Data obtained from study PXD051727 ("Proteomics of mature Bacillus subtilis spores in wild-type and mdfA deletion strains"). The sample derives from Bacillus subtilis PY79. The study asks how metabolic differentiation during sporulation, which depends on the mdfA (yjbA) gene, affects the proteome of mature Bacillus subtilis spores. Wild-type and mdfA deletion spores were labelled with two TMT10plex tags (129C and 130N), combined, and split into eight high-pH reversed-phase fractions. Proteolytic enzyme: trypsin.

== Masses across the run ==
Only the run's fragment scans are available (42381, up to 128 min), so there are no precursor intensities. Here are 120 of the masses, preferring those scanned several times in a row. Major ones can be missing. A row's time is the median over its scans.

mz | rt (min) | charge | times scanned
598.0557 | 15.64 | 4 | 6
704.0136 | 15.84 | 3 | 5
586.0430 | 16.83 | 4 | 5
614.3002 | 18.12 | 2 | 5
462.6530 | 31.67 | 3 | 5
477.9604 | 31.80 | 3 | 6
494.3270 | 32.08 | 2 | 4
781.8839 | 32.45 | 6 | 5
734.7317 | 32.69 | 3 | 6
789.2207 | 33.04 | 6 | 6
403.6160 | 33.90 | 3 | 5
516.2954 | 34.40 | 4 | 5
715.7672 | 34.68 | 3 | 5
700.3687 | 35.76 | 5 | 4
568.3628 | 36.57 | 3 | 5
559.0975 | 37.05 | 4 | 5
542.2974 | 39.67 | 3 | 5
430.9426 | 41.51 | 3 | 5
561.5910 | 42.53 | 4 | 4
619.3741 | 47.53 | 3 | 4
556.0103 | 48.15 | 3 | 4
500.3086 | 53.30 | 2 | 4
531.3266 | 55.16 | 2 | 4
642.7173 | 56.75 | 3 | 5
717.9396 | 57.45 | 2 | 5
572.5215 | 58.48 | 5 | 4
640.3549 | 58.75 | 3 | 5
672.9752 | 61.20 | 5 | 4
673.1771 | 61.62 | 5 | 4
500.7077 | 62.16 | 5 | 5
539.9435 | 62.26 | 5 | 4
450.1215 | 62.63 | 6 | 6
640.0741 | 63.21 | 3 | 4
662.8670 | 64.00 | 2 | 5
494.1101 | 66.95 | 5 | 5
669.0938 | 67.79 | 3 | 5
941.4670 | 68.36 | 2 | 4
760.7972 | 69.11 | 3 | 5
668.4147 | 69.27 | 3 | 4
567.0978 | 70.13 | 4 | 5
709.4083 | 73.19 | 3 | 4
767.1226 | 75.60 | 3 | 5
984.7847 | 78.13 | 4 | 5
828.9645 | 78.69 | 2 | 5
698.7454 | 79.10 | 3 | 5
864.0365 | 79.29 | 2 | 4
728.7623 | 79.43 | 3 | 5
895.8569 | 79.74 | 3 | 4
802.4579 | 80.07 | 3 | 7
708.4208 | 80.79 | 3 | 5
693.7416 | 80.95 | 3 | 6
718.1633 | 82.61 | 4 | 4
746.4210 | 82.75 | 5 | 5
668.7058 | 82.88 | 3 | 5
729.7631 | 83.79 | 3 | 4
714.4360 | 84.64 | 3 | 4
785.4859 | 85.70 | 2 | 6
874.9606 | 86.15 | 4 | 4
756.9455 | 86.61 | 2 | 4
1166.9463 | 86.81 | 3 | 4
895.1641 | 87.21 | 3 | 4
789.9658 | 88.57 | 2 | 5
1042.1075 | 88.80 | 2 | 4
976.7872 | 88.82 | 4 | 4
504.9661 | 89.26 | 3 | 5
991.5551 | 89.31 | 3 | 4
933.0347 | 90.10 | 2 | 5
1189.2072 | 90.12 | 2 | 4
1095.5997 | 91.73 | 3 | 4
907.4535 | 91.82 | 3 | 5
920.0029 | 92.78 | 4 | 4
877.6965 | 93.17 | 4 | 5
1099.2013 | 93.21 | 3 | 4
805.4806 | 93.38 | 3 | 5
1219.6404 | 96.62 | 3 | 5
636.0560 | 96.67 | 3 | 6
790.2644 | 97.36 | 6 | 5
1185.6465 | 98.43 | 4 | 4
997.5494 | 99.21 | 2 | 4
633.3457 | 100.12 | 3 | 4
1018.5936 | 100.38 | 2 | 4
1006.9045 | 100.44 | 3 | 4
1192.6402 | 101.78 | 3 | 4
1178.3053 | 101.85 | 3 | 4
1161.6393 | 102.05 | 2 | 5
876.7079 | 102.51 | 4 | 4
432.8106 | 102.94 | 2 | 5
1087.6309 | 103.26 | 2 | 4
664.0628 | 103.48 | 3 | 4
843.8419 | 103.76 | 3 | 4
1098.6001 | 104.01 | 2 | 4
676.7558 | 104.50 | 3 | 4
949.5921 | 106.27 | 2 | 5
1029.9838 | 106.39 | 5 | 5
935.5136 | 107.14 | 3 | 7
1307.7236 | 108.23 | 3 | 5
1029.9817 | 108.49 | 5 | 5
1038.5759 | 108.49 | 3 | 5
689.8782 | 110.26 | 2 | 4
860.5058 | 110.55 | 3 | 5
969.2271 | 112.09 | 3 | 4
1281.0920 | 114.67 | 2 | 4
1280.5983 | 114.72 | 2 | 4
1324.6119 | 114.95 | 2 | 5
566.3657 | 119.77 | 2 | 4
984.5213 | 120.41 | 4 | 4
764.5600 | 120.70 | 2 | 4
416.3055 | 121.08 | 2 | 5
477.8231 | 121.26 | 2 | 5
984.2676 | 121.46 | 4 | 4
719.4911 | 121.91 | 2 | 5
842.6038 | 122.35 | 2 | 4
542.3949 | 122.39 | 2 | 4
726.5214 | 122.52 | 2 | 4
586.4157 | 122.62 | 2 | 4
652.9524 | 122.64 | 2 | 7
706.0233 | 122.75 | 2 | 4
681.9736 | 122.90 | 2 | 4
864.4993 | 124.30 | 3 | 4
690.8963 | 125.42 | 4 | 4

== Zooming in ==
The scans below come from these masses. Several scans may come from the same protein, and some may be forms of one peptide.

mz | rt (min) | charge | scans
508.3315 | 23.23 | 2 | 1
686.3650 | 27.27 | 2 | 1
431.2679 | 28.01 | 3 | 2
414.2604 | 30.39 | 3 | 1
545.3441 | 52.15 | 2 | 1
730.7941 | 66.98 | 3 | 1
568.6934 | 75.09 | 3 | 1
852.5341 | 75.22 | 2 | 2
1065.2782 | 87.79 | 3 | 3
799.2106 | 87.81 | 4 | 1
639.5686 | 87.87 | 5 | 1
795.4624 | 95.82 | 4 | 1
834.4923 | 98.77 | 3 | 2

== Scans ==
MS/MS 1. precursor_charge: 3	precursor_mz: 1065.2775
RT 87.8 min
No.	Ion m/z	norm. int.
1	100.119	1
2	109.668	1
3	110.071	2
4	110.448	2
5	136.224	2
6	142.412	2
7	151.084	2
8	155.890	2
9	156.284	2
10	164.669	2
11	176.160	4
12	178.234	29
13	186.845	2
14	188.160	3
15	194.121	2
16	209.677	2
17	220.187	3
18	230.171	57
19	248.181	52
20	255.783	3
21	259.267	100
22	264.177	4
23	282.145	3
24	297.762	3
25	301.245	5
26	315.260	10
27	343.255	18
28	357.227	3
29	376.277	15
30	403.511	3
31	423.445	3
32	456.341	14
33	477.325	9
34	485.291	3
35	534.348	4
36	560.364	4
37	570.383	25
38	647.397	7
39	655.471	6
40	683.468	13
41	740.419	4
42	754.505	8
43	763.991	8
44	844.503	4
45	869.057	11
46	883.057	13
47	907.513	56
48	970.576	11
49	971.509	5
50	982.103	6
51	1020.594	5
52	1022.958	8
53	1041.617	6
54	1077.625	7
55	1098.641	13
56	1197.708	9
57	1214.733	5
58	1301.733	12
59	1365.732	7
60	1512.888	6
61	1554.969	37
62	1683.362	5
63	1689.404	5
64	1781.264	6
Assignment: (tmt)-ILNIASEAGVK(tmt)PLPTM(ox)IPYSM(ox)TK(tmt)
Reliability: confident
From: Uncharacterized oxidoreductase YvrD (yvrD, O34782)
Fragment ions:
  230.17 intact tag
  315.26 a1
  343.26 b1
  376.28 y1
  456.34 b2
  477.33 y2
  560.36 y3-CH4SO
  570.38 b3
  647.40 y4-CH4SO
  655.47 a4
  683.47 b4
  754.51 b5
  883.06 b13²⁺
  907.51 y6-CH4SO
  970.58 b7
  971.51 y6
  982.10 b15²⁺
  1020.59 y7-CH4SO
  1041.62 b8
  1098.64 b9
  1197.71 b10
  1365.73 y10-CH4SO
  1554.97 b11

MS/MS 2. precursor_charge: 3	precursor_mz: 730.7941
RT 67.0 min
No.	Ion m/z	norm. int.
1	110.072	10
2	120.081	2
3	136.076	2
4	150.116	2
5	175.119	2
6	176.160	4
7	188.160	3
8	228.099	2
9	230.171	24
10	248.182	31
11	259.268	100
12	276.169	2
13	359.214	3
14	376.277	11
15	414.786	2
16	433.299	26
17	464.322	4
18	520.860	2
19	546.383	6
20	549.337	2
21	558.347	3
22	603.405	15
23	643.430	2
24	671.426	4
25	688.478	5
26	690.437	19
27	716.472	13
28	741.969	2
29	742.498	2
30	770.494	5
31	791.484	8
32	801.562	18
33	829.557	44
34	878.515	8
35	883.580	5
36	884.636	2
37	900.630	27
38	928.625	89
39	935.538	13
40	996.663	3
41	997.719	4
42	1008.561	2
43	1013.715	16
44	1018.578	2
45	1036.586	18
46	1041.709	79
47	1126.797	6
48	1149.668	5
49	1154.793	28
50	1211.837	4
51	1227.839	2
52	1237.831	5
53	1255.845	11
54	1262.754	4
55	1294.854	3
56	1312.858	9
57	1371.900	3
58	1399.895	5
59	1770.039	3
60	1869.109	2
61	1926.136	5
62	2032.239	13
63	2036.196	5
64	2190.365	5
Assignment: (tmt)-EK(tmt)LVLITGSTSGIGK(tmt)
Reliability: confident
From: Uncharacterized oxidoreductase YvrD (yvrD, O34782)
Fragment ions:
  230.17 intact tag
  359.21 b1
  376.28 y1
  433.30 y2
  546.38 y3
  603.41 y4
  688.48 a2
  690.44 y5
  716.47 b2
  741.97 b10-H2O²⁺
  791.48 y6
  801.56 a3
  829.56 b3
  878.52 y7
  900.63 a4
  928.63 b4
  935.54 y8
  1013.72 a5
  1018.58 y9-H2O
  1036.59 y9
  1041.71 b5
  1126.80 a6
  1149.67 y10
  1154.79 b6
  1227.84 a7
  1237.83 b7-H2O
  1255.85 b7
  1262.75 y11
  1294.85 b8-H2O
  1312.86 b8
  1371.90 a9
  1399.90 b9
  2190.37 parent

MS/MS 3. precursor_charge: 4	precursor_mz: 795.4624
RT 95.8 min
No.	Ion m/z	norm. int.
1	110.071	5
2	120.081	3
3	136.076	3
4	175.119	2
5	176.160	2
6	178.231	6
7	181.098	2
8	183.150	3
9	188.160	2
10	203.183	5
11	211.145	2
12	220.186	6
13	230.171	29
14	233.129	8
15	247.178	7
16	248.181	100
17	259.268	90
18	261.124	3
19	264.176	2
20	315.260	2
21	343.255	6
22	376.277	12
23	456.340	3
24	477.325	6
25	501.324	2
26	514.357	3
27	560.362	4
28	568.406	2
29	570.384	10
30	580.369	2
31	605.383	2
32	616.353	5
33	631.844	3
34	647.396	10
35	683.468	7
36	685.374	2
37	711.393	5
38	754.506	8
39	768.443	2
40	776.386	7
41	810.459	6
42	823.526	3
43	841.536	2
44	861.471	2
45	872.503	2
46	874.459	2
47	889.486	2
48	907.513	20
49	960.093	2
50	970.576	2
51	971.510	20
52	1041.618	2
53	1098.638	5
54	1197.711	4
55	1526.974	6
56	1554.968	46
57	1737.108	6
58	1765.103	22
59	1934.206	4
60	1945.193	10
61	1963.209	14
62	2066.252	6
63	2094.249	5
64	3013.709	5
Assignment: (tmt)-ILNIASEAGVK(tmt)PLPTMIPYSM(ox)TK(tmt) picked at isotope +1
Reliability: confident
From: Uncharacterized oxidoreductase YvrD (yvrD, O34782)
Fragment ions:
  136.08 imm. Y
  230.17 intact tag
  315.26 a1
  343.26 b1
  376.28 y1
  456.34 b2
  477.33 y2
  514.36 internal GVK(tmt)
  560.36 y3-CH4SO
  568.41 internal K(tmt)PL
  570.38 b3
  647.40 y4-CH4SO
  683.47 b4
  711.39 y4
  754.51 b5
  810.46 y5-CH4SO
  823.53 b6-H2O
  841.54 b6
  874.46 y5
  907.51 y6-CH4SO
  970.58 b7
  971.51 y6
  1041.62 b8
  1098.64 b9
  1197.71 b10
  1526.97 a11
  1554.97 b11
  1737.11 a13
  1765.10 b13
  1945.19 b15-H2O
  1963.21 b15
  2066.25 a16
  2094.25 b16

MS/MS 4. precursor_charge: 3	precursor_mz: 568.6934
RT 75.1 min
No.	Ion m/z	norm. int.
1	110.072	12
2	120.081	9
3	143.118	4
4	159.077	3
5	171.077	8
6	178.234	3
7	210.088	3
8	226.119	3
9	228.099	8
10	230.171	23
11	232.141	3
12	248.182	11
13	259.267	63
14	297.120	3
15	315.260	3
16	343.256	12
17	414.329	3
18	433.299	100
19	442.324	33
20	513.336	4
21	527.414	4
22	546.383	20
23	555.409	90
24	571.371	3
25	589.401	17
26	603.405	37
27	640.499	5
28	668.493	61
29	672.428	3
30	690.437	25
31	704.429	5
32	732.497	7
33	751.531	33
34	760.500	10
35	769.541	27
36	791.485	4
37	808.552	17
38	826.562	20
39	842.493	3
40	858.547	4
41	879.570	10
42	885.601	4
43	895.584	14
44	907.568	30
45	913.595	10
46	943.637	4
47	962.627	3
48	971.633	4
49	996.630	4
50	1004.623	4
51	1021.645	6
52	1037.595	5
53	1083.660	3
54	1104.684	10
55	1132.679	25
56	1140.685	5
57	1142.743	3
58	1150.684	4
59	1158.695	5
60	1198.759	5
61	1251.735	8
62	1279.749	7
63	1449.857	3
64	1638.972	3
Against scan 2, this peptide measures about 486.30 Da lighter. Shared peaks include scan 2's y2, y3, y4, y5 and y6. Moved by the same mass: that scan's b3 to 343.26 (b1 here), b4 to 442.32 (b2 here), b5 to 555.41 (b3 here), b6 to 668.49 (b4 here), b7 to 769.54 (b5 here).
Assignment: (tmt)-LVLITGSTSGIGK(tmt)
Reliability: confident
From: Uncharacterized oxidoreductase YvrD (yvrD, O34782)
Fragment ions:
  159.08 internal TG
  230.17 intact tag
  315.26 a1
  343.26 b1
  414.33 a2
  433.30 y2
  442.32 b2
  527.41 a3
  546.38 y3
  555.41 b3
  603.41 y4
  640.50 a4
  668.49 b4
  672.43 y5-H2O
  690.44 y5
  751.53 b5-H2O
  769.54 b5
  791.49 y6
  808.55 b6-H2O
  826.56 b6
  885.60 a7
  895.58 b7-H2O
  913.60 b7
  996.63 b8-H2O
  1083.66 b9-H2O
  1140.69 b10-H2O
  1158.70 b10

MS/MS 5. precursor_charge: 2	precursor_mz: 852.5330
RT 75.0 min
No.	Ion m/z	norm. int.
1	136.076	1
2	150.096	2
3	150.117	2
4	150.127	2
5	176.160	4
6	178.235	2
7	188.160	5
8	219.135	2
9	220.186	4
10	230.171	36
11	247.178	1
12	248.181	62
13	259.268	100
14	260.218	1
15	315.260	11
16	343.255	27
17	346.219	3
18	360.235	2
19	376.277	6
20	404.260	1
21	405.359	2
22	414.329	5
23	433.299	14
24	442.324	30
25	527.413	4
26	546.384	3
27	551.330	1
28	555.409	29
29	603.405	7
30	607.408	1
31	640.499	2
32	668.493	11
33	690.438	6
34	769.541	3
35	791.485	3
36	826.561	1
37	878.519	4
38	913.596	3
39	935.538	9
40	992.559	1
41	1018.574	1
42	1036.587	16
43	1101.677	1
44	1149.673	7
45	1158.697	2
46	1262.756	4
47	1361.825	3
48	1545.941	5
Same neutral mass as scan 4, in a different charge state and at about the same time. The peaks in common include that scan's b6, b7, b10, y2, y3, y4, y5 and y6.
Assignment: (tmt)-LVLITGSTSGIGK(tmt)
Reliability: confident
From: Uncharacterized oxidoreductase YvrD (yvrD, O34782)
Fragment ions:
  230.17 intact tag
  315.26 a1
  343.26 b1
  376.28 y1
  414.33 a2
  433.30 y2
  442.32 b2
  527.41 a3
  546.38 y3
  555.41 b3
  603.41 y4
  640.50 a4
  668.49 b4
  690.44 y5
  769.54 b5
  791.49 y6
  826.56 b6
  878.52 y7
  913.60 b7
  935.54 y8
  1018.57 y9-H2O
  1036.59 y9
  1101.68 b9
  1149.67 y10
  1158.70 b10
  1262.76 y11
  1361.83 y12

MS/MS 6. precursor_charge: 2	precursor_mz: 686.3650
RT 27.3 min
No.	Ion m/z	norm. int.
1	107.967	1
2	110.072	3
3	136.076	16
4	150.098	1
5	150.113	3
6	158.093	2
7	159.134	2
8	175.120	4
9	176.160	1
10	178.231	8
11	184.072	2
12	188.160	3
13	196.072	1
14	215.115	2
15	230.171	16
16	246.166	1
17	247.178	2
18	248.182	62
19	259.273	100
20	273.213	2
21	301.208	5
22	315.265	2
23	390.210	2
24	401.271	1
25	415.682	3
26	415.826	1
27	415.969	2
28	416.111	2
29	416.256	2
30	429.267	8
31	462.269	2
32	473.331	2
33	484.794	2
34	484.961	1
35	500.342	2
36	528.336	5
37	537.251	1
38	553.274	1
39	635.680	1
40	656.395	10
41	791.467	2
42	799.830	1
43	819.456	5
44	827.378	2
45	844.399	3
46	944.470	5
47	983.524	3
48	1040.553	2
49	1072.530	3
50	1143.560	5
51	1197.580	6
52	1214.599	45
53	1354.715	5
Assignment: (tmt)-AQVQYYGTGR
Reliability: confident
From: Small ribosomal subunit protein uS9 (rpsI, P21470)
Fragment ions:
  136.08 imm. Y
  158.09 y1-NH3
  175.12 y1
  215.12 y2-NH3
  230.17 intact tag
  273.21 a1
  301.21 b1
  390.21 y4
  401.27 a2
  429.27 b2
  500.34 a3
  528.34 b3
  553.27 y5
  656.40 b4
  791.47 a5
  819.46 b5
  827.38 y7-NH3
  844.40 y7

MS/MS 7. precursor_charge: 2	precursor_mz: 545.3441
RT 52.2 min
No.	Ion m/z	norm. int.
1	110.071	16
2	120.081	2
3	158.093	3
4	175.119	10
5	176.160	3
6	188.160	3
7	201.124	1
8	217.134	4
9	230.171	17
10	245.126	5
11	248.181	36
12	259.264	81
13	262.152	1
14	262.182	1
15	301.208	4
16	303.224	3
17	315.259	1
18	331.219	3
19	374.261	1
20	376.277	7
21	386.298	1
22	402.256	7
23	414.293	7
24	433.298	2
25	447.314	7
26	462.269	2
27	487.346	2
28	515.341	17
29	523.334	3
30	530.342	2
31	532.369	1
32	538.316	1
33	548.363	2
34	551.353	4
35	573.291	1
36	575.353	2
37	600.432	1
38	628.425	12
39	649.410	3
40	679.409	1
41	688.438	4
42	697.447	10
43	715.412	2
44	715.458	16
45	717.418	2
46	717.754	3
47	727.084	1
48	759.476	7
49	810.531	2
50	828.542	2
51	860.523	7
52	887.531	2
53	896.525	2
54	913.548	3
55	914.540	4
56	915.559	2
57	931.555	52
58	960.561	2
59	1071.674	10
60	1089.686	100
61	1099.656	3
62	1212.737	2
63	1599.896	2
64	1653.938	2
Assignment: (tmt)-TALISLSR
Reliability: confident
From: Uncharacterized oxidoreductase YvrD (yvrD, O34782)
Fragment ions:
  158.09 y1-NH3
  175.12 y1
  230.17 intact tag
  245.13 y2-NH3
  262.15 y2
  303.22 a1
  331.22 b1
  374.26 a2
  402.26 b2
  462.27 y4
  487.35 a3
  515.34 b3
  575.35 y5
  600.43 a4
  628.43 b4
  688.44 y6
  697.45 b5-H2O
  715.46 b5
  759.48 y7
  810.53 b6-H2O
  828.54 b6
  1089.69 parent

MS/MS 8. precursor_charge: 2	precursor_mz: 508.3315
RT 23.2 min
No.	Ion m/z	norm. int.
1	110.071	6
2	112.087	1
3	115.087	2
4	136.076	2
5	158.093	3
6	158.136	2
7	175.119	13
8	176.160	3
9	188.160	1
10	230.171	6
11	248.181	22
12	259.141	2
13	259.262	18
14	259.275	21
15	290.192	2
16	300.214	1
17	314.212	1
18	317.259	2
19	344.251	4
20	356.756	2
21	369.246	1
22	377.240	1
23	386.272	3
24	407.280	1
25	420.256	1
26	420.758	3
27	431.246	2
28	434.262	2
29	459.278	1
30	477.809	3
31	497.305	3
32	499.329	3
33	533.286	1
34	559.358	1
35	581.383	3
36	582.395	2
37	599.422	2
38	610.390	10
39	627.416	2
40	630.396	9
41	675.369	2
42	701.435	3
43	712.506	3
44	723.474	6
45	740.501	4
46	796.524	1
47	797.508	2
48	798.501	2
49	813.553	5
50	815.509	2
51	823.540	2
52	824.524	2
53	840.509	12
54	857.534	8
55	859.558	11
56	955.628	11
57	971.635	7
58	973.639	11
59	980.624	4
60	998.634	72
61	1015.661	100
Assignment: (tmt)-RAGLLTR
Reliability: probable
From: Small ribosomal subunit protein uS9 (rpsI, P21470)
Fragment ions:
  112.09 imm. R-NH3
  158.09 y1-NH3
  175.12 y1
  230.17 intact tag
  259.14 y2-NH3
  314.21 b4²⁺
  386.27 b1
  497.31 b3-NH3
  499.33 parent-H2O²⁺
  559.36 y5
  599.42 a4
  610.39 b4-NH3
  627.42 b4
  630.40 y6
  712.51 a5
  723.47 b5-NH3
  740.50 b5
  823.54 b6-H2O
  824.52 b6-NH3
  1015.66 parent

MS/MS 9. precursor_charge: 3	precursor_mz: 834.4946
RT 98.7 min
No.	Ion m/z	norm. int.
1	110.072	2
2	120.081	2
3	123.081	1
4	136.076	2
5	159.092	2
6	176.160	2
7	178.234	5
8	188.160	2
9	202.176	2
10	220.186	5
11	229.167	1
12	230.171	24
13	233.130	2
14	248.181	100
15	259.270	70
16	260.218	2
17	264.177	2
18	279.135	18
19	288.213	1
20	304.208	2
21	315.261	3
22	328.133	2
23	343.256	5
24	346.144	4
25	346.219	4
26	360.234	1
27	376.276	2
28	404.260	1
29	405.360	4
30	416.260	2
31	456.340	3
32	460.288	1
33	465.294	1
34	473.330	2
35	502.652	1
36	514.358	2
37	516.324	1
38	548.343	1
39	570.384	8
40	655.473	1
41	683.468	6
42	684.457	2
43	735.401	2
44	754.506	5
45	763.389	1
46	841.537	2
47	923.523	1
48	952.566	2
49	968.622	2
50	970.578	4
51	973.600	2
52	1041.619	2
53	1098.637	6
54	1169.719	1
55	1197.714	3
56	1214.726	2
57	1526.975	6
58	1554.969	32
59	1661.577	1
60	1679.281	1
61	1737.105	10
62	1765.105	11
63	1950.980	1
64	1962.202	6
Compared with scan 1, this peptide measures about 692.35 Da lighter. The peaks in common include scan 1's b3, b4, b5, b7, b8, b9, b10 and b11.
Assignment: (tmt)-ILNIASEAGVK(tmt)PLPTM(ox)IPY
Reliability: probable
From: Uncharacterized oxidoreductase YvrD (yvrD, O34782)
Fragment ions:
  136.08 imm. Y
  230.17 intact tag
  279.14 y2
  315.26 a1
  328.13 internal PTM(ox)-H2O
  343.26 b1
  346.14 internal PTM(ox)
  456.34 b2
  514.36 internal GVK(tmt)
  570.38 b3
  655.47 a4
  683.47 b4
  754.51 b5
  841.54 b6
  952.57 b7-H2O
  970.58 b7
  973.60 b15-NH3²⁺
  1041.62 b8
  1098.64 b9
  1169.72 a10
  1197.71 b10
  1526.98 a11
  1554.97 b11
  1737.11 a13
  1765.11 b13

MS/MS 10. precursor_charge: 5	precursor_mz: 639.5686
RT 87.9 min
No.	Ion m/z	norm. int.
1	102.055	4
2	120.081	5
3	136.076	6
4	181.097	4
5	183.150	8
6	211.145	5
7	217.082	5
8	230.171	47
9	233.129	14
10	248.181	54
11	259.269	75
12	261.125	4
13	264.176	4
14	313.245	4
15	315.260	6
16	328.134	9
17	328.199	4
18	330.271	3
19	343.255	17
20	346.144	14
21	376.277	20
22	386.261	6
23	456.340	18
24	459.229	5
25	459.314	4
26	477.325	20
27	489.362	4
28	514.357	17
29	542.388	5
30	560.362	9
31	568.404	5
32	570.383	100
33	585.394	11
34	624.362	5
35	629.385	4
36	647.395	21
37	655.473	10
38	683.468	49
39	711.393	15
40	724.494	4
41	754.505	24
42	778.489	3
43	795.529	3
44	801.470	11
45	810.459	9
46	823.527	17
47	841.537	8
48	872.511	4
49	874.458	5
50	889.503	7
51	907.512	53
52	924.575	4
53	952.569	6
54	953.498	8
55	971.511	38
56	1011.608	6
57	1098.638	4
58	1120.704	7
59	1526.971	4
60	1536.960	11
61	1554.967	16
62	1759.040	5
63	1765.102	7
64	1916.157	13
The same neutral mass as scan 1, in a different charge state and at about the same time. Shared peaks include that scan's b3, b4, b5, b9, b11, y1, y2 and y6.
Assignment: (tmt)-ILNIASEAGVK(tmt)PLPTM(ox)IPYSM(ox)TK(tmt)
Reliability: confident
From: Uncharacterized oxidoreductase YvrD (yvrD, O34782)
Fragment ions:
  102.06 imm. E
  136.08 imm. Y
  183.15 internal PL-CO
  211.15 internal PL
  217.08 internal SE
  230.17 intact tag
  233.13 internal PY-CO
  261.13 internal PY
  315.26 a1
  328.13 internal PTM(ox)-H2O
  343.26 b1
  346.14 internal PTM(ox)
  376.28 y1
  456.34 b2
  459.23 internal LPTM(ox)
  459.31 y2-H2O
  477.33 y2
  514.36 internal GVK(tmt)
  542.39 a3
  560.36 y3-CH4SO
  568.40 internal K(tmt)PL
  570.38 b3
  585.39 internal AGVK(tmt)
  624.36 y3
  647.40 y4-CH4SO
  655.47 a4
  683.47 b4
  711.39 y4
  754.51 b5
  810.46 y5-CH4SO
  823.53 b6-H2O
  841.54 b6
  874.46 y5
  907.51 y6-CH4SO
  952.57 b7-H2O
  953.50 y6-H2O
  971.51 y6
  1098.64 b9
  1526.97 a11
  1536.96 b11-H2O
  1554.97 b11
  1765.10 b13

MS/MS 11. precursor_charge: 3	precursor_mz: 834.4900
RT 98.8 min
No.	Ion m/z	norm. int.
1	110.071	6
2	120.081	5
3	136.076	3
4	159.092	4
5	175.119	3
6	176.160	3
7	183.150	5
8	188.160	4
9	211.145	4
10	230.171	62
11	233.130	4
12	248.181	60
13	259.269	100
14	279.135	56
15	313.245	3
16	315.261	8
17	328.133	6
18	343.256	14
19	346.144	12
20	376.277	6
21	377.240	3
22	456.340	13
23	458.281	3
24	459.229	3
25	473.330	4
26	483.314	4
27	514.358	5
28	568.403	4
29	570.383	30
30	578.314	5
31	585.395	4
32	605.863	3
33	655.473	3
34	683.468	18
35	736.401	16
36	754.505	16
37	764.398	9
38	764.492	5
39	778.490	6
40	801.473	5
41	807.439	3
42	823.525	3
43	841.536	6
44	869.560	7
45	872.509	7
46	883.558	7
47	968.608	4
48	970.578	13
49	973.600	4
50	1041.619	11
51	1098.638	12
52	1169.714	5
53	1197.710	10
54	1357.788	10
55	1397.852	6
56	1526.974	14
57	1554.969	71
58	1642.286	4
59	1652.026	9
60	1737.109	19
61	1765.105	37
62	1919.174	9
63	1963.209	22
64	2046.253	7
The same precursor as scan 9 and at about the same time. Recurring here: that scan's b6, b7, b8, b9, b10, b11, b13 and y2.
Assignment: (tmt)-ILNIASEAGVK(tmt)PLPTM(ox)IPY
Reliability: confident
From: Uncharacterized oxidoreductase YvrD (yvrD, O34782)
Fragment ions:
  136.08 imm. Y
  183.15 internal PL-CO
  211.15 internal PL
  230.17 intact tag
  279.14 y2
  315.26 a1
  328.13 internal PTM(ox)-H2O
  343.26 b1
  346.14 internal PTM(ox)
  456.34 b2
  459.23 internal LPTM(ox)
  514.36 internal GVK(tmt)
  568.40 internal K(tmt)PL
  570.38 b3
  585.40 internal AGVK(tmt)
  655.47 a4
  683.47 b4
  754.51 b5
  823.53 b6-H2O
  841.54 b6
  970.58 b7
  973.60 b15-NH3²⁺
  1041.62 b8
  1098.64 b9
  1169.71 a10
  1197.71 b10
  1526.97 a11
  1554.97 b11
  1652.03 b12
  1737.11 a13
  1765.11 b13
  1963.21 b15
  2046.25 b16-CH4SO

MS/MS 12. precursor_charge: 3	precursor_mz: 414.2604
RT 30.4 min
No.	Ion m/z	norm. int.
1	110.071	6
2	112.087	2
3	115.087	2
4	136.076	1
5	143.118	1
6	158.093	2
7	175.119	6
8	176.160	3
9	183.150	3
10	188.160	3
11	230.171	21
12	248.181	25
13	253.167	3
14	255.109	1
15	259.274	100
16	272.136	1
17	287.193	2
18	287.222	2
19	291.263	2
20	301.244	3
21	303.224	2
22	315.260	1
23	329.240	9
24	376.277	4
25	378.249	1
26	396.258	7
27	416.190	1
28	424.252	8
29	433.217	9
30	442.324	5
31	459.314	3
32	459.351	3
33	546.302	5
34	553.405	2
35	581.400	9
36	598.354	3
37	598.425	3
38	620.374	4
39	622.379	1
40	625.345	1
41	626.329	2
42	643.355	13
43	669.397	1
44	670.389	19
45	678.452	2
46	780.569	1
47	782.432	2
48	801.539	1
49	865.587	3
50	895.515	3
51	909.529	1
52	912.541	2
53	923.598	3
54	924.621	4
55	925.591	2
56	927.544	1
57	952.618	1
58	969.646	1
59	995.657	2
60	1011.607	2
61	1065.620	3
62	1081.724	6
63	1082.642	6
Assignment: (tmt)-VLRPLGSNR
Reliability: confident
From: Spore coat polysaccharide biosynthesis protein SpsF (spsF, P39626)
Fragment ions:
  112.09 imm. R-NH3
  158.09 y1-NH3
  175.12 y1
  230.17 intact tag
  272.14 y2-NH3
  301.24 a1
  329.24 b1
  416.19 y4-NH3
  433.22 y4
  442.32 b2
  546.30 y5
  581.40 b3-NH3
  598.43 b3
  625.35 y6-H2O
  626.33 y6-NH3
  643.36 y6
  678.45 b4-NH3
  782.43 y7-NH3
  865.59 b6
  895.52 y8-NH3
  912.54 y8
  924.62 a7
  952.62 b7

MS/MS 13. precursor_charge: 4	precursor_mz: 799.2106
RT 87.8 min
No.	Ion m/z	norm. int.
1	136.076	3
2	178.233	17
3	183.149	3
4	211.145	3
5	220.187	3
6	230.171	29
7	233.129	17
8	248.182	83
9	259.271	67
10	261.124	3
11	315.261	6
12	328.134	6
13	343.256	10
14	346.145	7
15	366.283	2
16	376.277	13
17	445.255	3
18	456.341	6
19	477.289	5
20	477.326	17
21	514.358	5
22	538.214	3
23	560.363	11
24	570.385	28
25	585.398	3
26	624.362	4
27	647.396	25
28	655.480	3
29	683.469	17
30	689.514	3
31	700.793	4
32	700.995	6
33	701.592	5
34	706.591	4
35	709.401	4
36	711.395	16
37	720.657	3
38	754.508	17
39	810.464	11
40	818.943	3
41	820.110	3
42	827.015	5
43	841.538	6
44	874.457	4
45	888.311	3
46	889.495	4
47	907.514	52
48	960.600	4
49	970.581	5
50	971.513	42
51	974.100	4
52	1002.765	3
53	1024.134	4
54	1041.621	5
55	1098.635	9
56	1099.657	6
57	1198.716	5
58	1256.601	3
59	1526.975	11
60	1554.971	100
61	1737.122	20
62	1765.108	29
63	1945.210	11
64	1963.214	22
Same neutral mass as scan 1, in a different charge state and at about the same time. The peaks in common include that scan's b5, b7, b8, b9, b11, y1, y2 and y6.
Assignment: (tmt)-ILNIASEAGVK(tmt)PLPTM(ox)IPYSM(ox)TK(tmt)
Reliability: confident
From: Uncharacterized oxidoreductase YvrD (yvrD, O34782)
Fragment ions:
  136.08 imm. Y
  183.15 internal PL-CO
  211.15 internal PL
  230.17 intact tag
  233.13 internal PY-CO
  261.12 internal PY
  315.26 a1
  328.13 internal PTM(ox)-H2O
  343.26 b1
  346.15 internal PTM(ox)
  376.28 y1
  456.34 b2
  477.33 y2
  514.36 internal GVK(tmt)
  560.36 y3-CH4SO
  570.39 b3
  585.40 internal AGVK(tmt)
  624.36 y3
  647.40 y4-CH4SO
  683.47 b4
  711.40 y4
  754.51 b5
  810.46 y5-CH4SO
  841.54 b6
  874.46 y5
  907.51 y6-CH4SO
  970.58 b7
  971.51 y6
  1041.62 b8
  1098.64 b9
  1526.98 a11
  1554.97 b11
  1737.12 a13
  1765.11 b13
  1945.21 b15-H2O
  1963.21 b15

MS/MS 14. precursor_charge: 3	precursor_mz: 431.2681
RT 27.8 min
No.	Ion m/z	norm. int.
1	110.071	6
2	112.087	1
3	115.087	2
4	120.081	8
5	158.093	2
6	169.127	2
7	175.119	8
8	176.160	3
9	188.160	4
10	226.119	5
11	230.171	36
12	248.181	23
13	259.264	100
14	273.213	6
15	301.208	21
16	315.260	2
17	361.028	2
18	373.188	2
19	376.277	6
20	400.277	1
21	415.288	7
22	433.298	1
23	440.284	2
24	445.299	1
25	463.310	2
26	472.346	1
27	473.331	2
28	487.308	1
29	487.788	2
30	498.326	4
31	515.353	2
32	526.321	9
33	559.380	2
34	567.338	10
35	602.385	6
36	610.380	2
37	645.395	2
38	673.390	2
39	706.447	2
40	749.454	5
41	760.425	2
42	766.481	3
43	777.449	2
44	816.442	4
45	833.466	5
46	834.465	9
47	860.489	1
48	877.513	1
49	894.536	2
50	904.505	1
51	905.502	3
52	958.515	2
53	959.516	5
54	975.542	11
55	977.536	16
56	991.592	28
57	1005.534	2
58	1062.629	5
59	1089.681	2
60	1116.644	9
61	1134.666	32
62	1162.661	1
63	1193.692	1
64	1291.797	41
Assignment: (tmt)-APQFSK(tmt)R
Reliability: confident
From: Small ribosomal subunit protein uS9 (rpsI, P21470)
Fragment ions:
  112.09 imm. R-NH3
  120.08 imm. F
  158.09 y1-NH3
  175.12 y1
  230.17 intact tag
  273.21 a1
  301.21 b1
  373.19 internal PQF
  487.79 y6-NH3²⁺
  498.33 a3
  515.35 y2-NH3
  526.32 b3
  602.39 y3-NH3
  645.40 a4
  673.39 b4
  749.45 y4-NH3
  760.43 b5
  766.48 y4
  877.51 y5-NH3
  894.54 y5
  991.59 y6
  1291.80 parent

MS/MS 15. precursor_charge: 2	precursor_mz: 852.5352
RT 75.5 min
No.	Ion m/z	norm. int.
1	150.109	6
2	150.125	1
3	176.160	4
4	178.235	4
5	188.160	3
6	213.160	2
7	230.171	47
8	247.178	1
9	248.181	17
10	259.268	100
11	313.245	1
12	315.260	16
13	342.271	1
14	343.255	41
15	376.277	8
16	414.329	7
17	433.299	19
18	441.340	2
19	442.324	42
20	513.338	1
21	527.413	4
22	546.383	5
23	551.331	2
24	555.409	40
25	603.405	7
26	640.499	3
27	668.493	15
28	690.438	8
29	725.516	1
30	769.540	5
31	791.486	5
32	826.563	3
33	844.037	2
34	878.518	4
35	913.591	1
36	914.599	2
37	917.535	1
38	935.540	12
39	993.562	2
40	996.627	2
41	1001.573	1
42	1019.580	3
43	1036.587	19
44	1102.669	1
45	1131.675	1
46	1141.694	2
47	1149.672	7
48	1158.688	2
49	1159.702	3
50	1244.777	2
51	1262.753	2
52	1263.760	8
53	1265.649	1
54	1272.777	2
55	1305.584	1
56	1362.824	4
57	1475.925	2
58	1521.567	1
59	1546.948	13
The same neutral mass as scan 4, at another charge and at about the same time. Shared peaks include scan 4's b6, b7, b10, y2, y3, y4, y5 and y6.
Assignment: (tmt)-LVLITGSTSGIGK(tmt)
Reliability: confident
From: Uncharacterized oxidoreductase YvrD (yvrD, O34782)
Fragment ions:
  213.16 internal VL
  230.17 intact tag
  315.26 a1
  343.26 b1
  376.28 y1
  414.33 a2
  433.30 y2
  442.32 b2
  527.41 a3
  546.38 y3
  555.41 b3
  603.41 y4
  640.50 a4
  668.49 b4
  690.44 y5
  769.54 b5
  791.49 y6
  826.56 b6
  878.52 y7
  913.59 b7
  917.54 y8-H2O
  935.54 y8
  996.63 b8-H2O
  1036.59 y9
  1149.67 y10
  1158.69 b10
  1262.75 y11

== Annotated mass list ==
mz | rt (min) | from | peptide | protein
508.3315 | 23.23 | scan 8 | (tmt)-RAGLLTR | rpsI
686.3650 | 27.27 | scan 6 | (tmt)-AQVQYYGTGR | rpsI
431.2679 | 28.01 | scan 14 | (tmt)-APQFSK(tmt)R | rpsI
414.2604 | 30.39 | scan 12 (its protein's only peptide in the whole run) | (tmt)-VLRPLGSNR | spsF (rests on one peptide)
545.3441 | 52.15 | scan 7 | (tmt)-TALISLSR | yvrD
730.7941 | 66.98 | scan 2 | (tmt)-EK(tmt)LVLITGSTSGIGK(tmt) | yvrD
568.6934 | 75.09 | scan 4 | (tmt)-LVLITGSTSGIGK(tmt) | yvrD
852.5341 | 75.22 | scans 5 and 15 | (tmt)-LVLITGSTSGIGK(tmt) | yvrD
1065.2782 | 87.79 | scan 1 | (tmt)-ILNIASEAGVK(tmt)PLPTM(ox)IPYSM(ox)TK(tmt) | yvrD
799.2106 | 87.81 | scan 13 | (tmt)-ILNIASEAGVK(tmt)PLPTM(ox)IPYSM(ox)TK(tmt) | yvrD
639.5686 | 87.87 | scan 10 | (tmt)-ILNIASEAGVK(tmt)PLPTM(ox)IPYSM(ox)TK(tmt) | yvrD
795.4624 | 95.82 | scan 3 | (tmt)-ILNIASEAGVK(tmt)PLPTMIPYSM(ox)TK(tmt) picked at isotope +1 | yvrD
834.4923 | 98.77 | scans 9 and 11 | (tmt)-ILNIASEAGVK(tmt)PLPTM(ox)IPY | yvrD

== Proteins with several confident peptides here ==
- Scans 1, 2, 3, 4, 5, 7, 9, 10, 11, 13 and 15: 5 peptides of Uncharacterized oxidoreductase YvrD (yvrD, O34782). These scans cover residues 7-21 and 136-166 of its 263 residues.
- Scans 6, 8 and 14: 3 peptides of Small ribosomal subunit protein uS9 (rpsI, P21470). These scans cover residues 2-11, 100-106 and 124-130 of its 130 residues.